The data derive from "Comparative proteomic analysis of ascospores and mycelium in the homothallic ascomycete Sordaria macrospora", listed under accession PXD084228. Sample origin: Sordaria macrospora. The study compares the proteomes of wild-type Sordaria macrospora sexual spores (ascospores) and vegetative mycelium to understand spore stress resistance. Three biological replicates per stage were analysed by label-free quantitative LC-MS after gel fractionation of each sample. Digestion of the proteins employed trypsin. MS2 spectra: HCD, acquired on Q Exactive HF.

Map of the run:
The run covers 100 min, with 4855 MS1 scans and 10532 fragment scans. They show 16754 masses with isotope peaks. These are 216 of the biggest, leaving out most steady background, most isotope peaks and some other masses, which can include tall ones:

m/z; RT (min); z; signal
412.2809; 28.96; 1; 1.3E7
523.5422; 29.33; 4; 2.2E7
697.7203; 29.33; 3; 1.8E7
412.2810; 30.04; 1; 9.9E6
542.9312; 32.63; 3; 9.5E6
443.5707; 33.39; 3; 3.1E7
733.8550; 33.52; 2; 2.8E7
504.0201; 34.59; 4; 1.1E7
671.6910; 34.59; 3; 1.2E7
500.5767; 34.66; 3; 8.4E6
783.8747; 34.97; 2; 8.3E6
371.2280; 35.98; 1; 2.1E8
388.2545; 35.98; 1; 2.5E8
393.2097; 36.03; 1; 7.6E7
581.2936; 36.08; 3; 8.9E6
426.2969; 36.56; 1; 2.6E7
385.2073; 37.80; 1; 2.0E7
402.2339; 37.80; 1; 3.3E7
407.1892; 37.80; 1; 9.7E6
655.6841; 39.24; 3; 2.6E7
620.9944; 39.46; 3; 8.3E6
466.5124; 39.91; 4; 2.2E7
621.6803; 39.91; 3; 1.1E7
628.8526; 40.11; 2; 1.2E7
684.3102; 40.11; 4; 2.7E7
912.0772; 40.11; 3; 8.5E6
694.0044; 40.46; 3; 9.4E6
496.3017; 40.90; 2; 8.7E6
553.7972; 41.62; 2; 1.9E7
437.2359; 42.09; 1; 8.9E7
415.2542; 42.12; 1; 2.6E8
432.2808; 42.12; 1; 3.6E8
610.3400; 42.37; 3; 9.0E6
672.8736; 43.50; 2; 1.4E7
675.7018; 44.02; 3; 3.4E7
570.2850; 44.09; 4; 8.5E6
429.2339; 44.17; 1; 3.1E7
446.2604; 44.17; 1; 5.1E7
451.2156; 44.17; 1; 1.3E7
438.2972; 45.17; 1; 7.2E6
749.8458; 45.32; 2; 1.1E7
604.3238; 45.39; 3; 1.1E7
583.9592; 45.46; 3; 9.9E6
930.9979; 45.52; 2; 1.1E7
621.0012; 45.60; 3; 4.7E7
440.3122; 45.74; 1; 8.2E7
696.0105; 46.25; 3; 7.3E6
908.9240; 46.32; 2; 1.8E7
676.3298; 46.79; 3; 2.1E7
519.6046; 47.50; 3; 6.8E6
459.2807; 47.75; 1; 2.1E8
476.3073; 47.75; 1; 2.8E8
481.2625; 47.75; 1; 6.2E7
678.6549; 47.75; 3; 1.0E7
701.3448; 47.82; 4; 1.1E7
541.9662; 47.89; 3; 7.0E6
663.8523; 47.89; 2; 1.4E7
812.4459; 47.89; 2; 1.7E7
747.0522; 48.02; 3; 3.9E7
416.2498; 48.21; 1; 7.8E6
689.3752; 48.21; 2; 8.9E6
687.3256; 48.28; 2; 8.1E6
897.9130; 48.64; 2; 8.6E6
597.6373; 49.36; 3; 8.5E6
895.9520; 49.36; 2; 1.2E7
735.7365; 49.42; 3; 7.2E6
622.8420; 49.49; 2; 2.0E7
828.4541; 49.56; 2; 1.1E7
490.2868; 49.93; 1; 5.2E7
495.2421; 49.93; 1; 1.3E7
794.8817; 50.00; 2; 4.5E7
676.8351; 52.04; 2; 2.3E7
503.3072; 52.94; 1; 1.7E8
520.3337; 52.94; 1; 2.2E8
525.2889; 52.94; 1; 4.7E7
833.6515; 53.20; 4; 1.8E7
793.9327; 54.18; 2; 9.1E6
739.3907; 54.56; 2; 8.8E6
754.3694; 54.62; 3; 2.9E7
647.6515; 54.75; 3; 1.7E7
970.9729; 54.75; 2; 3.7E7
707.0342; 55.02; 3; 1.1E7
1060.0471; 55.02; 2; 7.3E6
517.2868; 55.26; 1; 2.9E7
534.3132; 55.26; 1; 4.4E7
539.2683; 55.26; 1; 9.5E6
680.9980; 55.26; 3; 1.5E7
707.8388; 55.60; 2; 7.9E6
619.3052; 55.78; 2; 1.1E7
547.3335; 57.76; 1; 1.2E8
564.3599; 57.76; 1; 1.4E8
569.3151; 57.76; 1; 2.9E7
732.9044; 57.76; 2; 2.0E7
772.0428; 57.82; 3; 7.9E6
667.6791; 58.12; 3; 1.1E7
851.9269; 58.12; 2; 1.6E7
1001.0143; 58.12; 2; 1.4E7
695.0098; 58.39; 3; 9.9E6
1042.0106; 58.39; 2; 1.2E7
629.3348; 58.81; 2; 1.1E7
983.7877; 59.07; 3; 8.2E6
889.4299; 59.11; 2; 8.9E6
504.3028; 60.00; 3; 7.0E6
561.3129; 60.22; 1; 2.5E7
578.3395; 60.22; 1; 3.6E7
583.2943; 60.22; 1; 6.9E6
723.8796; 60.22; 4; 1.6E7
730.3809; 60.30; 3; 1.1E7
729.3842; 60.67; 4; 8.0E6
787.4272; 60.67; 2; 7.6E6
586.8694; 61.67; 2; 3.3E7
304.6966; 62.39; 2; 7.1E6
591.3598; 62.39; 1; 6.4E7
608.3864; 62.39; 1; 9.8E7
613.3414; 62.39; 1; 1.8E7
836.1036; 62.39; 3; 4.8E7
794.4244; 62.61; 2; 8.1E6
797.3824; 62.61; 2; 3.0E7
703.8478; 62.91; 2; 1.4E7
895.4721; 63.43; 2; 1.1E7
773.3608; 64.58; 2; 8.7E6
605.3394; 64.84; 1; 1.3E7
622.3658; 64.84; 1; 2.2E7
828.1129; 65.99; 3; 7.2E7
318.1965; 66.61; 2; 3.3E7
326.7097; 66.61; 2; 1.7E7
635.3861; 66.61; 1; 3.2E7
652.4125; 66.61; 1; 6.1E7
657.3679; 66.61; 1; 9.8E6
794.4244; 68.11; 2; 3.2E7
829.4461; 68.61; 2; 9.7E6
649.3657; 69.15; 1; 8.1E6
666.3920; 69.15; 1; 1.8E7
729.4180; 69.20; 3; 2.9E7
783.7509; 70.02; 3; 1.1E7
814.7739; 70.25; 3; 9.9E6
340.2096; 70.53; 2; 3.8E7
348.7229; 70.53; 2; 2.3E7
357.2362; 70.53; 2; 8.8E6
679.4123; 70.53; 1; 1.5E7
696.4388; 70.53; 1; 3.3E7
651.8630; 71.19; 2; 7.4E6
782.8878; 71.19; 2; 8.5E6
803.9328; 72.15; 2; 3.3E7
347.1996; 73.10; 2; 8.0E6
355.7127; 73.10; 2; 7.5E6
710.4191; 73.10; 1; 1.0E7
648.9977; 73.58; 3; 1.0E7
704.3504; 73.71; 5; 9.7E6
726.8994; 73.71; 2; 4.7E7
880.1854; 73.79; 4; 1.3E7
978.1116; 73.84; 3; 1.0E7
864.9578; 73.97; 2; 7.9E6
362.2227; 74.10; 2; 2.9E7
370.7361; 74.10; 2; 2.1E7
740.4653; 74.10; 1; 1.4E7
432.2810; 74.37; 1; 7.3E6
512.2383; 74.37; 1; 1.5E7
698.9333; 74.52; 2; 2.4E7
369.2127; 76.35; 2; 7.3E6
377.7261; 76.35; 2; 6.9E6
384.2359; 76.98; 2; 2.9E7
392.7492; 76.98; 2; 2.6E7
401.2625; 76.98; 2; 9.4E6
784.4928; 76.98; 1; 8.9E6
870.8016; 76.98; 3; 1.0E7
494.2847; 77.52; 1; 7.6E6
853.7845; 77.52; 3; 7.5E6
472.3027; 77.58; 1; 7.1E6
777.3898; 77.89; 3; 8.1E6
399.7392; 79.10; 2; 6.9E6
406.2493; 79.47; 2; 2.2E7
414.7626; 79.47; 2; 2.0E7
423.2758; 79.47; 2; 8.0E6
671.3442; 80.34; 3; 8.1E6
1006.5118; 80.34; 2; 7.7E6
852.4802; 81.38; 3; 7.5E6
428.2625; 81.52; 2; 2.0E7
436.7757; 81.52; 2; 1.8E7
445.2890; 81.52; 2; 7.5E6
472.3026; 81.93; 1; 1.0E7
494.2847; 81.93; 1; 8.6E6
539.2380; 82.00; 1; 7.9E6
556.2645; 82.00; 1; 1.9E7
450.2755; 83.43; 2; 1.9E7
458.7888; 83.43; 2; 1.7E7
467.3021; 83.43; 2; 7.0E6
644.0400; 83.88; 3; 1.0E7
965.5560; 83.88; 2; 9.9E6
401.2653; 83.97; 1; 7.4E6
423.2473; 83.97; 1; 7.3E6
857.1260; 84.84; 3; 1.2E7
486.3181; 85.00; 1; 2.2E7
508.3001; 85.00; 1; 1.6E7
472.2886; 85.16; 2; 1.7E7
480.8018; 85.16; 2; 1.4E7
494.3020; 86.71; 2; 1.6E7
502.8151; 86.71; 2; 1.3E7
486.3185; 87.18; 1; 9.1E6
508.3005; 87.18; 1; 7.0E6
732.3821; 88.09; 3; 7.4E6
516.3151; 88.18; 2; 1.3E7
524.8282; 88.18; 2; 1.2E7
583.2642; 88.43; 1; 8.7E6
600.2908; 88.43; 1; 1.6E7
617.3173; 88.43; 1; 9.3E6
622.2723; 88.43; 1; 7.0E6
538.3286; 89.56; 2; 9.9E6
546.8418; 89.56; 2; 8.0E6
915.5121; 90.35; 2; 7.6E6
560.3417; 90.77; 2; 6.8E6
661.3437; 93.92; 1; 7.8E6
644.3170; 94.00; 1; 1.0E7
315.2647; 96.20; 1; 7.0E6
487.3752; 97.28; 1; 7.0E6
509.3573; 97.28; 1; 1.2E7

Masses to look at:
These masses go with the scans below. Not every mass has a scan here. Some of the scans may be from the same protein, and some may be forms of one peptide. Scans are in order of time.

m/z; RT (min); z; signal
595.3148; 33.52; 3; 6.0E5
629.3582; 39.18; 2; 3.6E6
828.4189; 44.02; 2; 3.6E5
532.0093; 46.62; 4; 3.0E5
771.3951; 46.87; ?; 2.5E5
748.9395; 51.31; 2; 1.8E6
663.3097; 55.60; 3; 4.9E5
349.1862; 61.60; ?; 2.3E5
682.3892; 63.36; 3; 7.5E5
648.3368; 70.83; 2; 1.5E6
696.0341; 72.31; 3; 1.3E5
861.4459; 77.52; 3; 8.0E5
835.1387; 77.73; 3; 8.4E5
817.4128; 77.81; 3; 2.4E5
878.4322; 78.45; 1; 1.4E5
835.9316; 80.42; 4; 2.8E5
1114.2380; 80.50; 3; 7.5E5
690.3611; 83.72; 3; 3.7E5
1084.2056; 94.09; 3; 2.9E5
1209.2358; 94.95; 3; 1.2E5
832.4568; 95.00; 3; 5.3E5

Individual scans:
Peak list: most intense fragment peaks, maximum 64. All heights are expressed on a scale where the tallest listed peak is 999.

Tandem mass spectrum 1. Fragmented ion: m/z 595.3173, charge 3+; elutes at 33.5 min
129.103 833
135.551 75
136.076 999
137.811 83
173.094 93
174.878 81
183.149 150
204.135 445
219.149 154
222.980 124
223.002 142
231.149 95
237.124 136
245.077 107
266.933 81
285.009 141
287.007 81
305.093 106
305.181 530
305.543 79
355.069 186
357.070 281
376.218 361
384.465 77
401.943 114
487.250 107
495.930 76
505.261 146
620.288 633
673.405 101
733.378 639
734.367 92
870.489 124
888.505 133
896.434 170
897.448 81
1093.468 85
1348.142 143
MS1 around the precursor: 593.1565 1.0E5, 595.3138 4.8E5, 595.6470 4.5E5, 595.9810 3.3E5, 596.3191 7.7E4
Fragment assignments: 204.135 (y2 +GK); 305.181 (y3 +T); 376.218 (y4 +A); 505.261 (y5 +E); 620.288 (y6 +D); 733.378 (y7 +L); 896.434 (y8 +Y); 673.405 (b6); 888.505 (b8 +NT); 129.103 (y1-H2O); 487.250 (y5-H2O); 870.489 (b8-H2O); 245.077 (int. DE); 136.076 (imm. Y)
Top candidate: KVFVQANTYLDEATGK
ID confidence: 99%
Source protein: Dipeptidyl peptidase 3 (SMACR_04358, A0A8S9A2N1)

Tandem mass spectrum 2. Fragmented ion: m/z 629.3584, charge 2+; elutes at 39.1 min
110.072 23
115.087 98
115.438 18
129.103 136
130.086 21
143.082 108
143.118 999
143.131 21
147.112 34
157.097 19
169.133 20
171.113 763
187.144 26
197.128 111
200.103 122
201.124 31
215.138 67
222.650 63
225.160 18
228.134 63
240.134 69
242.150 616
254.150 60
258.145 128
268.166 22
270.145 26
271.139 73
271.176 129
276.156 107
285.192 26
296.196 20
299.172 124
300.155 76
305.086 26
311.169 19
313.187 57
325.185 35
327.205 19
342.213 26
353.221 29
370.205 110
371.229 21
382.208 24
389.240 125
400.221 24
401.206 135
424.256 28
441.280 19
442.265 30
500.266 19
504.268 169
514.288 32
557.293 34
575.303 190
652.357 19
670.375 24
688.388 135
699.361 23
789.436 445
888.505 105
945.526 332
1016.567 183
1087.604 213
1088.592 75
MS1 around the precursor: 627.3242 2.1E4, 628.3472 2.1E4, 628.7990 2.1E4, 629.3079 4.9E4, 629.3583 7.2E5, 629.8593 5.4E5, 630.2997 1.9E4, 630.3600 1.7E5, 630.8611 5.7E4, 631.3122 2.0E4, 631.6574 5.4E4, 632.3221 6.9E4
Fragment assignments: 147.112 (y1 +K); 276.156 (y2 +E); 389.240 (y3 +I); 504.268 (y4 +D); 575.303 (y5 +A); 688.388 (y6 +L); 789.436 (y7 +T); 888.505 (y8 +V); 945.526 (y9 +G); 1016.567 (y10 +A); 1087.604 (y11 +A); 171.113 (b2 +AV); 242.150 (b3 +A); 313.187 (b4 +A); 370.205 (b5 +G); 129.103 (y1-H2O); 130.086 (y1-NH3); 258.145 (y2-H2O); 371.229 (y3-H2O); 557.293 (y5-H2O); 670.375 (y6-H2O); 500.266 (y10-NH3(2+)); 143.118 (a2); 285.192 (a4); 342.213 (a5); 115.087 (int. AA-CO); 143.082 (int. AA); 157.097 (int. GV); 187.144 (int. TL-CO); 197.128 (int. TL-H2O); 200.103 (int. AAG); 201.124 (int. VT); 215.138 (int. TL); 228.134 (int. AGV); 299.172 (int. VAAG); 300.155 (int. LAD); 401.206 (int. TLAD)
Top candidate: AVAAGVTLADIEK
ID confidence: 99%
Source protein: Histidine biosynthesis trifunctional protein (SMACR_02870, A0A8S8ZWA6)

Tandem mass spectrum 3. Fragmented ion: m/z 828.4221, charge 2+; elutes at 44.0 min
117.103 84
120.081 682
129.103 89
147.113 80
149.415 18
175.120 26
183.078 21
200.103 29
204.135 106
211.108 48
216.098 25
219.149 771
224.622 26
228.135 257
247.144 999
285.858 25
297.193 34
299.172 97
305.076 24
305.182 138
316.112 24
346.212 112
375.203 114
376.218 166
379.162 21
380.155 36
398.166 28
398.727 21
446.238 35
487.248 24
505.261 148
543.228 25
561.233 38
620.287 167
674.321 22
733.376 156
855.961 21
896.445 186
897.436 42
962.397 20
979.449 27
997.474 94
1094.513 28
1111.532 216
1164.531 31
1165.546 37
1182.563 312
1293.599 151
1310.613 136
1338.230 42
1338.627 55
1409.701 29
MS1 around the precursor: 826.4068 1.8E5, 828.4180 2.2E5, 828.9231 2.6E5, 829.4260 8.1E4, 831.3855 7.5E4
Against scan 1, the neutral mass is about 128.10 Da lighter. Recurring here: scan 1's y2, y3, y4, y5, y6, y7 and y8.
Fragment assignments: 147.113 (y1 +K); 204.135 (y2 +G); 305.182 (y3 +T); 376.218 (y4 +A); 505.261 (y5 +E); 620.287 (y6 +D); 733.376 (y7 +L); 896.445 (y8 +Y); 997.474 (y9 +T); 1111.532 (y10 +N); 1182.563 (y11 +A); 1310.613 (y12 +Q); 1409.701 (y13 +V); 247.144 (b2 +VF); 346.212 (b3 +V); 129.103 (y1-H2O); 487.248 (y5-H2O); 1094.513 (y10-NH3); 1165.546 (y11-NH3); 1293.599 (y12-NH3); 219.149 (a2); 200.103 (int. QA); 216.098 (int. NT); 228.135 (int. VQ); 299.172 (int. VQA); 316.112 (int. DEA); 375.203 (int. FVQ); 379.162 (int. NTY); 446.238 (int. FVQA); 120.081 (imm. F)
Top candidate: VFVQANTYLDEATGK
ID confidence: 99%
Source protein: Dipeptidyl peptidase 3 (SMACR_04358, A0A8S9A2N1)

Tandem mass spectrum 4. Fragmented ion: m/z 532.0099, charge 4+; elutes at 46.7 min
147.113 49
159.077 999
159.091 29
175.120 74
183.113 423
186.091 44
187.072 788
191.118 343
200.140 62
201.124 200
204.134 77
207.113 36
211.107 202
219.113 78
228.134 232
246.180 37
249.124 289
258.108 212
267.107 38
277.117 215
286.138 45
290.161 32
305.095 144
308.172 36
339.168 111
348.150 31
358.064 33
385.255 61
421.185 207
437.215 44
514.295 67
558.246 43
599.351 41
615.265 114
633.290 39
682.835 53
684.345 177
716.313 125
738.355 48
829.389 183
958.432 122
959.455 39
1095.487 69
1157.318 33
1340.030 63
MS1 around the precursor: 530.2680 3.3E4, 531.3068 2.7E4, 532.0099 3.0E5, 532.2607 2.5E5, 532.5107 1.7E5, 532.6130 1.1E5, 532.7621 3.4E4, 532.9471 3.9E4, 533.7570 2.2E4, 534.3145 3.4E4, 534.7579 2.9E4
Fragment assignments: 147.113 (y1 +K); 204.134 (y2 +G); 421.185 (y4 +GC(+57.02)); 558.246 (y5 +H); 615.265 (y6 +G); 716.313 (y7 +T); 829.389 (y8 +L); 958.432 (y9 +E); 1095.487 (y10 +H); 682.835 (y13(2+) +VGL); 187.072 (b2 +DA); 258.108 (b3 +A); 633.290 (b6 +FEV); 738.355 (y14-NH3(2+)); 159.077 (a2); 191.118 (int. AF-CO); 200.140 (int. VQ-CO); 219.113 (int. AF); 228.134 (int. VQ); 249.124 (int. FE-CO); 267.107 (int. HE); 277.117 (int. FE); 308.172 (int. GLH); 437.215 (int. GLHE)
Top candidate: DAAFEVQVGLHELTGHGC(+57.02)GK
ID confidence: 99%
Source protein: Dipeptidyl peptidase 3 (SMACR_04358, A0A8S9A2N1)

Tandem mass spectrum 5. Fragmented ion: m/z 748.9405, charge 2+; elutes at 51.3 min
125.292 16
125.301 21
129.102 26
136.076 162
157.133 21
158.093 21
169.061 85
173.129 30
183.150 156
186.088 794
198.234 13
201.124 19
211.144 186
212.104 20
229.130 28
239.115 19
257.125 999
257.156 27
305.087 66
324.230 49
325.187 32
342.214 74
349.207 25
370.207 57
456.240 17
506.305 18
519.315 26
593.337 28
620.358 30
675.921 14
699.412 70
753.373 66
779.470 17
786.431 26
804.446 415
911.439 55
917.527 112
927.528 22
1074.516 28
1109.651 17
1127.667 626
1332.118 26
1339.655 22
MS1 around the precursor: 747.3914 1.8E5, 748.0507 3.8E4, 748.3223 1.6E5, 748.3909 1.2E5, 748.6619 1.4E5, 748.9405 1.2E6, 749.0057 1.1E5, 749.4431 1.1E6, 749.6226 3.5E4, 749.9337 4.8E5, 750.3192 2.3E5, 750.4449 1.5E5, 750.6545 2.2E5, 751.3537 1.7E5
Fragment assignments: 349.207 (y3 +TTK); 519.315 (y5 +GL); 620.358 (y6 +T); 804.446 (y8 +PS); 917.527 (y9 +L); 1127.667 (y11 +PI); 186.088 (b2 +AN); 257.125 (b3 +A); 370.207 (b4 +I); 129.102 (y1-H2O); 786.431 (y8-H2O); 1109.651 (y11-H2O); 169.061 (b2-NH3); 239.115 (b3-H2O); 158.093 (a2); 229.130 (a3); 342.214 (a4); 183.150 (int. IP-CO); 211.144 (int. IP); 324.230 (int. IPI)
Top candidate: ANAIPILPSTGLTTK
ID confidence: 99%
Source protein: Histidine biosynthesis trifunctional protein (SMACR_02870, A0A8S8ZWA6)

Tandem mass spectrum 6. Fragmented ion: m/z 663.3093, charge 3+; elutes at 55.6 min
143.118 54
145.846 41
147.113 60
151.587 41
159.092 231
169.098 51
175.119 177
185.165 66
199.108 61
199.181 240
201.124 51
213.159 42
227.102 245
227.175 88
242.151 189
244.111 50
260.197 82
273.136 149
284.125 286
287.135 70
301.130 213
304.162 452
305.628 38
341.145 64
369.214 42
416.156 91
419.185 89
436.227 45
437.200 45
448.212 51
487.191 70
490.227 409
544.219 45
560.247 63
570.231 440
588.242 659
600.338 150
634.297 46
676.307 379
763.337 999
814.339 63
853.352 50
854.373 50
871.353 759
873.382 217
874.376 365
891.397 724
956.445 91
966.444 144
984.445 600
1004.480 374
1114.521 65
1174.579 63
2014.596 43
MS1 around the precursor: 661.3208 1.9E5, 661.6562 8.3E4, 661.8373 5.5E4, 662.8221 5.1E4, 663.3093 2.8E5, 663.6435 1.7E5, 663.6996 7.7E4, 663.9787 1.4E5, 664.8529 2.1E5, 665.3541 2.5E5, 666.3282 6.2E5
Fragment assignments: 304.162 (y2 +RE); 419.185 (y3 +D); 490.227 (y4 +A); 676.307 (y5 +W); 763.337 (y6 +S); 891.397 (y7 +Q); 1004.480 (y8 +I); 1174.579 (y10 +GI); 301.130 (b2 +HY); 416.156 (b3 +D); 487.191 (b4 +A); 588.242 (b5 +T); 814.339 (b7 +PE); 871.353 (b8 +G); 984.445 (b9 +I); 287.135 (y2-NH3); 873.382 (y7-H2O); 874.376 (y7-NH3); 437.200 (y7-H2O(2+)); 570.231 (b5-H2O); 853.352 (b8-H2O); 966.444 (b9-H2O); 273.136 (a2); 560.247 (a5); 956.445 (a9); 199.108 (int. TP); 199.181 (int. II-CO); 227.102 (int. PE); 227.175 (int. II); 242.151 (int. IQ); 284.125 (int. PEG); 159.092 (imm. W)
Top candidate: HYDATPEGIIQSWADRE
ID confidence: 99%
Source protein: Dipeptidyl peptidase 3 (SMACR_04358, A0A8S9A2N1)

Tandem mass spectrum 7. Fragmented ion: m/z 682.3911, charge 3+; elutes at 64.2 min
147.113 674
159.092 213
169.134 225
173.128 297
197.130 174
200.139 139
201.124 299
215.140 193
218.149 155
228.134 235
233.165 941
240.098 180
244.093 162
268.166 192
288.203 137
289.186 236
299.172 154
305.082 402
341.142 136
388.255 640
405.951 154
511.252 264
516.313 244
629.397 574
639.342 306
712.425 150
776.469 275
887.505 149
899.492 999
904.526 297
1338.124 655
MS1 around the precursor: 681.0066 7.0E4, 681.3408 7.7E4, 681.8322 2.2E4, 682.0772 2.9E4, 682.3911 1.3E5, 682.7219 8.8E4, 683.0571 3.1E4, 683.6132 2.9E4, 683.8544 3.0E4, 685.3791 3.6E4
Fragment assignments: 147.113 (y1 +K); 218.149 (y2 +A); 289.186 (y3 +A); 388.255 (y4 +V); 516.313 (y5 +Q); 629.397 (y6 +I); 776.469 (y7 +F); 904.526 (y8 +Q); 899.492 (b9); 200.139 (y2-H2O); 201.124 (y2-NH3); 887.505 (y8-NH3); 233.165 (a2); 169.134 (int. PV-CO); 197.130 (int. PV); 228.134 (int. QV); 244.093 (int. GAD); 268.166 (int. PVA); 299.172 (int. QVA); 511.252 (int. PVAGAD)
Top candidate: FIKPVAGADLEQFIQVAAK
ID confidence: 99%
Source protein: Histidine biosynthesis trifunctional protein (SMACR_02870, A0A8S8ZWA6)

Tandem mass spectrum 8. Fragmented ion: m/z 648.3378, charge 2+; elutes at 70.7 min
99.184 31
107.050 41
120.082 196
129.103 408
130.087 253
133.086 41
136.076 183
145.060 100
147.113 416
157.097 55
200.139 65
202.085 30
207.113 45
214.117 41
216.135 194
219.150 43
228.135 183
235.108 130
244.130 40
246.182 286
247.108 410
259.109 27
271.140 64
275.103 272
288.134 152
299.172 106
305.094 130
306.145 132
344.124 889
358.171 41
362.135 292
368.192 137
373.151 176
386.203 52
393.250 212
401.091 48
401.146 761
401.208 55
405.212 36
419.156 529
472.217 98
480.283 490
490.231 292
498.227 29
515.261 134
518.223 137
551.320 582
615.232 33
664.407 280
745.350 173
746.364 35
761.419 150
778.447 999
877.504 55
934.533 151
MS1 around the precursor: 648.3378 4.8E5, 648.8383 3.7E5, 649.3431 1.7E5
Fragment assignments: 147.113 (y1 +K); 246.182 (y2 +V); 393.250 (y3 +F); 480.283 (y4 +S); 551.320 (y5 +A); 664.407 (y6 +L); 778.447 (y7 +N); 934.533 (y9 +GV); 275.103 (b2 +(-17.03)-QY); 362.135 (b3 +S); 419.156 (b4 +G); 518.223 (b5 +V); 745.350 (b7 +NL); 129.103 (y1-H2O); 130.087 (y1-NH3); 761.419 (y7-NH3); 344.124 (b3-H2O); 401.146 (b4-H2O); 247.108 (a2); 490.231 (a5); 145.060 (int. SG); 157.097 (int. GV); 200.139 (int. NL-CO); 207.113 (int. SF-CO); 214.117 (int. VN); 228.135 (int. NL); 235.108 (int. SF); 244.130 (int. SGV); 271.140 (int. GVN); 288.134 (int. ASF-H2O); 299.172 (int. NLA); 306.145 (int. ASF); 358.171 (int. SGVN); 386.203 (int. NLAS); 405.212 (int. ASFV); 120.082 (imm. F); 136.076 (imm. Y)
Top candidate: (-17.03)-QYSGVNLASFVK
ID confidence: 99%
Source protein: Histidine biosynthesis trifunctional protein (SMACR_02870, A0A8S8ZWA6)

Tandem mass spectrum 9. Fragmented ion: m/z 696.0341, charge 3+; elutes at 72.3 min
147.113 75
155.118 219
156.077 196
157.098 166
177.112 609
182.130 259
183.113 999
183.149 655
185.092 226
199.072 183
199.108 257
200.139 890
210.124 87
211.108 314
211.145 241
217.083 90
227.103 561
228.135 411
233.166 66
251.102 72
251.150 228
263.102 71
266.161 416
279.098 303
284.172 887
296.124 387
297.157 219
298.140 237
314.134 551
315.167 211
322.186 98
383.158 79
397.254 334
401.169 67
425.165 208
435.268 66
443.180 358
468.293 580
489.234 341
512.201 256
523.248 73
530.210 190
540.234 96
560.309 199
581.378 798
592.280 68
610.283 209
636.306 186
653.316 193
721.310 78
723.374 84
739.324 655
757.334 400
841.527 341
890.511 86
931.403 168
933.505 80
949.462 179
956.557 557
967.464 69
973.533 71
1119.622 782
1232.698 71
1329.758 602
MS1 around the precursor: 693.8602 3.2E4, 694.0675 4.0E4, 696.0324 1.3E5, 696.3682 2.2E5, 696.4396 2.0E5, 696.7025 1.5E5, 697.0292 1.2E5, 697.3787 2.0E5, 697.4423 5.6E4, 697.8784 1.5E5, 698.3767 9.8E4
Fragment assignments: 147.113 (y1 +K); 284.172 (y2 +H); 397.254 (y3 +L); 468.293 (y4 +A); 581.378 (y5 +I); 841.527 (y7 +FI); 956.557 (y8 +D); 1119.622 (y9 +Y); 560.309 (y9(2+)); 1232.698 (y10 +I); 1329.758 (y11 +P); 228.135 (b2 +QV); 315.167 (b3 +S); 757.334 (b7); 967.464 (b9 +PI); 266.161 (y2-H2O); 210.124 (b2-H2O); 211.108 (b2-NH3); 297.157 (b3-H2O); 298.140 (b3-NH3); 523.248 (b5-H2O); 610.283 (b6-H2O); 739.324 (b7-H2O); 949.462 (b9-H2O); 200.139 (a2); 157.098 (int. SP-CO); 183.149 (int. PI-CO); 185.092 (int. SP); 199.072 (int. ES-H2O); 199.108 (int. PE-CO); 211.145 (int. PI); 217.083 (int. ES); 227.103 (int. PE); 251.102 (int. YD-CO); 251.150 (int. LH); 263.102 (int. DF); 279.098 (int. YD); 296.124 (int. SPE-H2O); 314.134 (int. SPE); 322.186 (int. ALH); 401.169 (int. SPES); 443.180 (int. PESE); 489.234 (int. PIYD); 540.234 (int. PESEP); 636.306 (int. PIYDF); 653.316 (int. PESEPI)
Top candidate: QVSPESEPIYDFIIALHK
ID confidence: 99%
Source protein: Dipeptidyl peptidase 3 (SMACR_04358, A0A8S9A2N1)

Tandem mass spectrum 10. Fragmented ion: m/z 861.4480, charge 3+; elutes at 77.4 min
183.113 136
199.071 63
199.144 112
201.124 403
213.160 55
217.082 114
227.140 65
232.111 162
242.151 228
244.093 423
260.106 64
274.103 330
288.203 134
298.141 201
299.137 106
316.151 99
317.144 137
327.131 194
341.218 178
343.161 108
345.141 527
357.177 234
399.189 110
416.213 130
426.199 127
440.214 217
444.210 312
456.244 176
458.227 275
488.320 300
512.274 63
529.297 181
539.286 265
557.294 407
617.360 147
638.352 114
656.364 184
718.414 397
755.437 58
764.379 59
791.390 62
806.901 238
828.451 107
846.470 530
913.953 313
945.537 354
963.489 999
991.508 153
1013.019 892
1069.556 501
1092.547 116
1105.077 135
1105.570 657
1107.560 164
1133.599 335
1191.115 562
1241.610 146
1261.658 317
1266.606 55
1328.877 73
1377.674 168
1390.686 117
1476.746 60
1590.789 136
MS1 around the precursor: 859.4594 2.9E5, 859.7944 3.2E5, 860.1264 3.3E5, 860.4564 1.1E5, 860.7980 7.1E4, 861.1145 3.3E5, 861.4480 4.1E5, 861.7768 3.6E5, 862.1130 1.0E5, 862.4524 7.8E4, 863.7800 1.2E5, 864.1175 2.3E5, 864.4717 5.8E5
Fragment assignments: 963.489 (y20(2+)); 1013.019 (y21(2+) +V); 1069.556 (y22(2+) +I); 357.177 (b4); 444.210 (b5 +S); 557.294 (b6 +I); 656.364 (b7 +V); 426.199 (b5-H2O); 539.286 (b6-H2O); 638.352 (b7-H2O); 416.213 (a5); 529.297 (a6); 242.151 (int. LAG); 341.218 (int. VLAG); 345.141 (int. GAES)
Top candidate: VGAESIVLAGGAQAVAAM(+15.99)AYGTESITK at M+1
ID confidence: 60%
Source protein: Histidine biosynthesis trifunctional protein (SMACR_02870, A0A8S8ZWA6), if the peptide is right

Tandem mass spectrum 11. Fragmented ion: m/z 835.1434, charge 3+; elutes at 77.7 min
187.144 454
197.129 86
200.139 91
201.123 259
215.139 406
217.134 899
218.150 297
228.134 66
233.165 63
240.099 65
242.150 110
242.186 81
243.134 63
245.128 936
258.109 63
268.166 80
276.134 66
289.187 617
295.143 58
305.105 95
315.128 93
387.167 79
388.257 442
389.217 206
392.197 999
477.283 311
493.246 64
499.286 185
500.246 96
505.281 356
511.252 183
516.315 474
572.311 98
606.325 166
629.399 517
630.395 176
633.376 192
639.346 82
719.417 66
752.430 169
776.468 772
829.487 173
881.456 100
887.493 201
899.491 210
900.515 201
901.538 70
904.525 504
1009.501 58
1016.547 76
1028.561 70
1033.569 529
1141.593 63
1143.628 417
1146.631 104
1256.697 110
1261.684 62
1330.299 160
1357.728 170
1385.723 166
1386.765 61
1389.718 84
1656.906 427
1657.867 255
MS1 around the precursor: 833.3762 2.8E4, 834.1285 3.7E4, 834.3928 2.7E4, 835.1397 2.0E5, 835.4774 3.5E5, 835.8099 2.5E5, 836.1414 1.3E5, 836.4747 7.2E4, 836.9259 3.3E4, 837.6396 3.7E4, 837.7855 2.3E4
Compared with scan 7, the neutral mass is about 458.26 Da heavier. Recurring here: that scan's y2, y3, y4, y5, y6, y7 and y8. Shifted by that mass: scan 7's b9 to 1357.728 (b13 here).
Fragment assignments: 218.150 (y2 +AK); 289.187 (y3 +A); 388.257 (y4 +V); 516.315 (y5 +Q); 629.399 (y6 +I); 776.468 (y7 +F); 904.525 (y8 +Q); 1033.569 (y9 +E); 1261.684 (y11 +DL); 1389.718 (y13 +GA); 1656.906 (y16 +PVA); 215.139 (b2 +IT); 606.325 (b5 +PFF); 719.417 (b6 +I); 1357.728 (b13); 1143.628 (b21(2+)); 200.139 (y2-H2O); 201.123 (y2-NH3); 499.286 (y5-NH3); 887.493 (y8-NH3); 1016.547 (y9-NH3); 197.129 (b2-H2O); 829.487 (b7-H2O); 187.144 (a2); 217.134 (int. PF-CO); 228.134 (int. QV); 240.099 (int. EQ-H2O); 242.150 (int. IQ); 242.186 (int. IK); 243.134 (int. LE); 245.128 (int. PF); 258.109 (int. EQ); 268.166 (int. PVA); 276.134 (int. QF); 295.143 (int. FF); 315.128 (int. AGAD); 389.217 (int. QFI); 392.197 (int. PFF); 493.246 (int. TPFF); 505.281 (int. PFFI); 511.252 (int. PVAGAD); 633.376 (int. PFFIK)
Top candidate: ITPFFIKPVAGADLEQFIQVAAK
ID confidence: 99%
Source protein: Histidine biosynthesis trifunctional protein (SMACR_02870, A0A8S8ZWA6)

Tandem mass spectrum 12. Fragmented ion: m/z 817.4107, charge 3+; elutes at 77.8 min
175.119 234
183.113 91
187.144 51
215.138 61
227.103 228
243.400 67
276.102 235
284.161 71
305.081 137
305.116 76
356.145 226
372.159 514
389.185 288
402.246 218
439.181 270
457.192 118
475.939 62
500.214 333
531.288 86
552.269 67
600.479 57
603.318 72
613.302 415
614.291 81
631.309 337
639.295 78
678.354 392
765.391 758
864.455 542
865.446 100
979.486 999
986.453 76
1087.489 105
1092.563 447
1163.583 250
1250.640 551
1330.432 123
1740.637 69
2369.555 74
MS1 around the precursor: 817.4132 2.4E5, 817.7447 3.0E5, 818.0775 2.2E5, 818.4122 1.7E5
Fragment assignments: 175.119 (y1 +R); 402.246 (y3 +NI); 531.288 (y4 +E); 678.354 (y5 +F); 765.391 (y6 +S); 864.455 (y7 +V); 979.486 (y8 +D); 1092.563 (y9 +I); 1163.583 (y10 +A); 1250.640 (y11 +S); 631.309 (b5); 986.453 (b8 +PEE); 1087.489 (b9 +T); 372.159 (b3-H2O); 500.214 (b4-H2O); 613.302 (b5-H2O); 614.291 (b5-NH3); 215.138 (a2); 603.318 (a5); 227.103 (int. PE); 276.102 (int. M(+15.99)Q); 356.145 (int. PEE); 389.185 (int. LM(+15.99)Q); 457.192 (int. PEET)
Top candidate: ELM(+15.99)QLPEETISAIDVSFENIR
ID confidence: 99%
Source protein: Histidine biosynthesis trifunctional protein (SMACR_02870, A0A8S8ZWA6)

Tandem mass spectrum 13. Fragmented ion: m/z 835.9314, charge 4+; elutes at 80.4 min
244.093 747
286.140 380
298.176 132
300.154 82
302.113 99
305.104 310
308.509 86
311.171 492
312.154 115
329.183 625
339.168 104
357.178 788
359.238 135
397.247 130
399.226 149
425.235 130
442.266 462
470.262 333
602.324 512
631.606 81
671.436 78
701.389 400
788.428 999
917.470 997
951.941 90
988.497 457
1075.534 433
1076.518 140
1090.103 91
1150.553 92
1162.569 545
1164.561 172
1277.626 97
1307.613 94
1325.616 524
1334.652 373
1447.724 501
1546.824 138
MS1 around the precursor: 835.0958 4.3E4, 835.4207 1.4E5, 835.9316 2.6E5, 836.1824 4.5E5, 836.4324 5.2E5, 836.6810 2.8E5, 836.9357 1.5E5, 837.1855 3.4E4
Fragment assignments: 359.238 (y3 +ALR); 602.324 (y5 +NE); 701.389 (y6 +V); 788.428 (y7 +S); 917.470 (y8 +E); 988.497 (y9 +A); 1075.534 (y10 +S); 1162.569 (y11 +S); 1325.616 (y12 +Y); 244.093 (b3 +ADG); 357.178 (b4 +L); 470.262 (b5 +L); 1307.613 (y12-H2O); 339.168 (b4-H2O); 329.183 (a4); 442.266 (a5); 286.140 (int. DGL); 298.176 (int. PTV); 397.247 (int. PTVV); 399.226 (int. DGLL)
Top candidate: ADGLLPTVVVDEHDTALGLVYSSAESVNEALR
ID confidence: 90%
Source protein: Histidine biosynthesis trifunctional protein (SMACR_02870, A0A8S8ZWA6)

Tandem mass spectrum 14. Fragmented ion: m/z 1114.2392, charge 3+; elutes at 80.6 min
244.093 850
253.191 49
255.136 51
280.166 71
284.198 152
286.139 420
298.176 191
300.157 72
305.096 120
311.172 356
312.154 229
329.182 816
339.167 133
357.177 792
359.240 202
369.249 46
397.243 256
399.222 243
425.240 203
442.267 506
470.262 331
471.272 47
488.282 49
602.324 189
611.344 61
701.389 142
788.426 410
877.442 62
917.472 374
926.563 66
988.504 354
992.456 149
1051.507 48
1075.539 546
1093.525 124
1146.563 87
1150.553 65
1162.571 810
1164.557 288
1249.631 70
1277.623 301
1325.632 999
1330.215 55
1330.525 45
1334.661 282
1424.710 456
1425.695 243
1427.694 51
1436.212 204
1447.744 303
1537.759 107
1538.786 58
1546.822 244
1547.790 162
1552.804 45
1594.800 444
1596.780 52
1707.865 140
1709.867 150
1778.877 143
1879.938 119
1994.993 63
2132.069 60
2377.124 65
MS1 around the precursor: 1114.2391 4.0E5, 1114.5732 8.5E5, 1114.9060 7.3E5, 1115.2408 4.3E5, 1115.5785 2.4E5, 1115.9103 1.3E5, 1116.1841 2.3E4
The same neutral mass as scan 13, at another charge and at about the same time. Shared peaks include scan 13's y5, y6, y7, y8, y9, y10, y11 and y12.
Fragment assignments: 359.240 (y3 +ALR); 488.282 (y4 +E); 602.324 (y5 +N); 701.389 (y6 +V); 788.426 (y7 +S); 917.472 (y8 +E); 988.504 (y9 +A); 1075.539 (y10 +S); 1162.571 (y11 +S); 1325.632 (y12 +Y); 1424.710 (y13 +V); 1537.759 (y14 +L); 1594.800 (y15 +G); 1707.865 (y16 +L); 1879.938 (y18 +TA); 1994.993 (y19 +D); 2132.069 (y20 +H); 1436.212 (y27(2+)); 244.093 (b3 +ADG); 357.177 (b4 +L); 470.262 (b5 +L); 1427.694 (y27-NH3(2+)); 339.167 (b4-H2O); 329.182 (a4); 442.267 (a5); 280.166 (int. PTV-H2O); 284.198 (int. GLL); 286.139 (int. DGL); 298.176 (int. PTV); 397.243 (int. PTVV); 399.222 (int. DGLL)
Top candidate: ADGLLPTVVVDEHDTALGLVYSSAESVNEALR
ID confidence: 99%
Source protein: Histidine biosynthesis trifunctional protein (SMACR_02870, A0A8S8ZWA6)

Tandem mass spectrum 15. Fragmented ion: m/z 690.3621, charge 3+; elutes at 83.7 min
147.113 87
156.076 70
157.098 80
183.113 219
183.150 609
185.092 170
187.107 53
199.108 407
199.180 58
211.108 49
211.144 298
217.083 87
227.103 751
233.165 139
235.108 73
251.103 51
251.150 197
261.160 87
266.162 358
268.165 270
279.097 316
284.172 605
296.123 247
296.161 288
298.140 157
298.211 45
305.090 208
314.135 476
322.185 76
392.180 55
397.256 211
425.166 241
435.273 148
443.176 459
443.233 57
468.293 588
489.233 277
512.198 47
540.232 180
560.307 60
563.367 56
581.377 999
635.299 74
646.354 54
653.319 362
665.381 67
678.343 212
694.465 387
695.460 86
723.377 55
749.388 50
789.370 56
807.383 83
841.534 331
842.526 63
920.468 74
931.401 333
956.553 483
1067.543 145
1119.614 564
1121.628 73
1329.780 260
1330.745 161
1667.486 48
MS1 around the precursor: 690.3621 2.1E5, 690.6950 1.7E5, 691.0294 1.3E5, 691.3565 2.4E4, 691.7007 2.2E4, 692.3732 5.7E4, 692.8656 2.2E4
Compared with scan 9, this peptide measures about 17.02 Da lighter. Shared peaks include scan 9's y2, y3, y4, y5, y7, y8, y9 and y9(2+).
Fragment assignments: 147.113 (y1 +K); 284.172 (y2 +H); 397.256 (y3 +L); 468.293 (y4 +A); 581.377 (y5 +I); 694.465 (y6 +I); 841.534 (y7 +F); 956.553 (y8 +D); 1119.614 (y9 +Y); 560.307 (y9(2+)); 665.381 (y11(2+) +PI); 211.108 (b2 +(-17.03)-QV); 298.140 (b3 +S); 266.162 (y2-H2O); 183.113 (a2); 296.123 (int. SPE-H2O); 298.211 (int. IIA); 314.135 (int. SPE); 322.185 (int. ALH); 392.180 (int. IYD); 435.273 (int. IALH); 443.176 (int. PESE); 489.233 (int. PIYD); 540.232 (int. PESEP); 653.319 (int. PESEPI); 749.388 (int. PIYDFI)
Top candidate: (-17.03)-QVSPESEPIYDFIIALHK
ID confidence: 99%
Source protein: Dipeptidyl peptidase 3 (SMACR_04358, A0A8S9A2N1)

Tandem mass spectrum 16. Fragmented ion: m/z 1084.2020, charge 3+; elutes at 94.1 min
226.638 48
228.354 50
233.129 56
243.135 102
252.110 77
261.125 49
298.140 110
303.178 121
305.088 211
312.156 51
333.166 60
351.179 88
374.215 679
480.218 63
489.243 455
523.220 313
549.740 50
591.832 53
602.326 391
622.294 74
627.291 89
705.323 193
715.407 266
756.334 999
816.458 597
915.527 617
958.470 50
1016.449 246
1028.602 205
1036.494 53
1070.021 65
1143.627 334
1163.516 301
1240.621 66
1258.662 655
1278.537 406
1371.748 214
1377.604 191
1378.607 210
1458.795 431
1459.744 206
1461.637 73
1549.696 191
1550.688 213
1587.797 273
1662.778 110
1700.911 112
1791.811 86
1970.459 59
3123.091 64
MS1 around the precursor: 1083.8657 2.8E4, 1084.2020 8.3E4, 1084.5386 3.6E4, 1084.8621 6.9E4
Fragment assignments: 303.178 (y3 +GAR); 374.215 (y4 +A); 489.243 (y5 +D); 602.326 (y6 +L); 715.407 (y7 +L); 816.458 (y8 +T); 915.527 (y9 +V); 1028.602 (y10 +I); 1143.627 (y11 +D); 1258.662 (y12 +D); 1371.748 (y13 +I); 1458.795 (y14 +S); 1587.797 (y15 +E); 1700.911 (y16 +L); 252.110 (b2 +HN); 351.179 (b3 +V); 480.218 (b4 +E); 627.291 (b5 +F); 756.334 (b6 +E); 1016.449 (b8 +PY); 1163.516 (b9 +F); 1278.537 (b10 +D); 1377.604 (b11 +V); 1549.696 (b13 +TA); 1662.778 (b14 +L); 1791.811 (b15 +E); 333.166 (b3-H2O); 1461.637 (b12-NH3); 233.129 (int. PY-CO); 243.135 (int. LE); 261.125 (int. PY); 523.220 (int. PYFD); 1378.607 (b11 13C); 1550.688 (b13 13C)
Top candidate: HNVEFEPYFDVTALESIDDIVTLLDAGAR at M+1
ID confidence: 99%
Source protein: Histidine biosynthesis trifunctional protein (SMACR_02870, A0A8S8ZWA6)

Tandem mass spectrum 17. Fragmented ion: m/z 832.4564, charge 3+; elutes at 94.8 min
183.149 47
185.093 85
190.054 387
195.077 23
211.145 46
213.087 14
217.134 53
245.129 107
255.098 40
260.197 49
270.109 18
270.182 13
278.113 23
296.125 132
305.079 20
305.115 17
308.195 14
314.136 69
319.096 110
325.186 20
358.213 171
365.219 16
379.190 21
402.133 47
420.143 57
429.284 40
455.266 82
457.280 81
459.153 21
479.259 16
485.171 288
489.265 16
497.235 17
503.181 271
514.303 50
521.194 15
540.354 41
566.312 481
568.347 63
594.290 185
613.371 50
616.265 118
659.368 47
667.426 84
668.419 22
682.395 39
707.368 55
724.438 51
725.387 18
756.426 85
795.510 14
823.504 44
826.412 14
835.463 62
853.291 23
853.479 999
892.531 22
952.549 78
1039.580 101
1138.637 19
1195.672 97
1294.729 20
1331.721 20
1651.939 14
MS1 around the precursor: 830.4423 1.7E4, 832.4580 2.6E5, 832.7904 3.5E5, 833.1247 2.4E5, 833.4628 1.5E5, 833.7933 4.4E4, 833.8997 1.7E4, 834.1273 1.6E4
Fragment assignments: 260.197 (y2 +IK); 489.265 (y4 +ND); 659.368 (y6 +GL); 756.426 (y7 +P); 853.479 (y8 +P); 952.549 (y9 +V); 1039.580 (y10 +S); 1138.637 (y11 +V); 1195.672 (y12 +G); 1294.729 (y13 +V); 1651.939 (y16 +PFL); 190.054 (b1 +(+42.01)-M(+15.99)); 319.096 (b2 +E); 420.143 (b3 +T); 521.194 (b4 +T); 835.463 (y8-H2O); 255.098 (b2-CH4SO); 402.133 (b3-H2O); 503.181 (b4-H2O); 616.265 (b5-H2O); 826.412 (b7-H2O); 183.149 (int. LP-CO); 211.145 (int. LP); 217.134 (int. PF-CO); 245.129 (int. PF); 270.182 (int. LVG); 308.195 (int. PLP); 358.213 (int. LPF); 365.219 (int. PPGL); 455.266 (int. PLPF); 457.280 (int. PFLV); 479.259 (int. PPGLN); 497.235 (int. PGLND); 514.303 (int. PFLVG); 568.347 (int. PLPFL); 594.290 (int. PPGLND); 613.371 (int. PFLVGV)
Top candidate: (+42.01)-M(+15.99)ETTLPLPFLVGVSVPPGLNDIK
ID confidence: 99%
Source protein: Histidine biosynthesis trifunctional protein (SMACR_02870, A0A8S8ZWA6)

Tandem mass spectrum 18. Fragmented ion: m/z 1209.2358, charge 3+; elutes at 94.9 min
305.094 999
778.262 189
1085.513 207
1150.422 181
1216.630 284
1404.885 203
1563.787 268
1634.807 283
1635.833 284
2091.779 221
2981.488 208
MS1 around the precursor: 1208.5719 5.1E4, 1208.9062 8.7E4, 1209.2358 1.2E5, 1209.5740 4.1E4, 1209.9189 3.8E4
Fragment assignments: 1216.630 (y10); 1563.787 (y13 +FEA); 1634.807 (y14 +A)
Top candidate: IM(+15.99)EEAEELC(+57.02)TAQTPQEIAFEAADLFYFALTR at M+2
ID confidence: 45%
Other candidates: IM(+15.99)EEAEELC(+57.02)TAQ(+0.98)TPQEIAFEAADLFYFALTR at M+1 - 10%; IM(+15.99)EEAEELC(+57.02)TAQTPQ(+0.98)EIAFEAADLFYFALTR at M+1 - 10%
Source protein: Histidine biosynthesis trifunctional protein (SMACR_02870, A0A8S8ZWA6), if the peptide is right

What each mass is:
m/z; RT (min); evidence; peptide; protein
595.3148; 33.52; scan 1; KVFVQANTYLDEATGK; Dipeptidyl peptidase 3 (A0A8S9A2N1)
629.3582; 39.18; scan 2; AVAAGVTLADIEK; Histidine biosynthesis trifunctional protein (A0A8S8ZWA6)
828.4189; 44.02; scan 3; VFVQANTYLDEATGK; Dipeptidyl peptidase 3 (A0A8S9A2N1)
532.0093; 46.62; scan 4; DAAFEVQVGLHELTGHGC(+57.02)GK; Dipeptidyl peptidase 3 (A0A8S9A2N1)
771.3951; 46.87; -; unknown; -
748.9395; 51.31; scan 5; ANAIPILPSTGLTTK; Histidine biosynthesis trifunctional protein (A0A8S8ZWA6)
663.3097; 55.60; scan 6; HYDATPEGIIQSWADRE; Dipeptidyl peptidase 3 (A0A8S9A2N1)
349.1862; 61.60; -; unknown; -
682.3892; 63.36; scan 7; FIKPVAGADLEQFIQVAAK; Histidine biosynthesis trifunctional protein (A0A8S8ZWA6)
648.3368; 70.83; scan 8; (-17.03)-QYSGVNLASFVK; Histidine biosynthesis trifunctional protein (A0A8S8ZWA6)
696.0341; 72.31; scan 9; QVSPESEPIYDFIIALHK; Dipeptidyl peptidase 3 (A0A8S9A2N1)
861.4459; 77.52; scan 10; VGAESIVLAGGAQAVAAM(+15.99)AYGTESITK at M+1 (uncertain); Histidine biosynthesis trifunctional protein (A0A8S8ZWA6), if the peptide is right
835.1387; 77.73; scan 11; ITPFFIKPVAGADLEQFIQVAAK; Histidine biosynthesis trifunctional protein (A0A8S8ZWA6)
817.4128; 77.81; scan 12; ELM(+15.99)QLPEETISAIDVSFENIR; Histidine biosynthesis trifunctional protein (A0A8S8ZWA6)
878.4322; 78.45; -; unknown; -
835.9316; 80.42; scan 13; ADGLLPTVVVDEHDTALGLVYSSAESVNEALR; Histidine biosynthesis trifunctional protein (A0A8S8ZWA6)
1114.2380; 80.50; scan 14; ADGLLPTVVVDEHDTALGLVYSSAESVNEALR; Histidine biosynthesis trifunctional protein (A0A8S8ZWA6)
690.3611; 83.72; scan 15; (-17.03)-QVSPESEPIYDFIIALHK; Dipeptidyl peptidase 3 (A0A8S9A2N1)
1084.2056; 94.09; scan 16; HNVEFEPYFDVTALESIDDIVTLLDAGAR at M+1; Histidine biosynthesis trifunctional protein (A0A8S8ZWA6)
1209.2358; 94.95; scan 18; IM(+15.99)EEAEELC(+57.02)TAQTPQEIAFEAADLFYFALTR at M+2 (only a guess); Histidine biosynthesis trifunctional protein (A0A8S8ZWA6), if the peptide is right
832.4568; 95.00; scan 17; (+42.01)-M(+15.99)ETTLPLPFLVGVSVPPGLNDIK; Histidine biosynthesis trifunctional protein (A0A8S8ZWA6)

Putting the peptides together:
- Scans 1, 3, 4, 6, 9 and 15: 5 peptides of Dipeptidyl peptidase 3 (SMACR_04358, A0A8S9A2N1). These scans cover residues 118-135, 501-520, 734-749 and 754-770 of its 770 residues.
- Scans 2, 5, 7, 8, 11, 12, 13, 14, 16 and 17: 9 peptides of Histidine biosynthesis trifunctional protein (SMACR_02870, A0A8S8ZWA6). These scans cover residues 1-23, 56-84, 147-184, 206-237, 365-377, 504-524 and 813-824 of its 870 residues. Scans 10 and 18 may belong here too.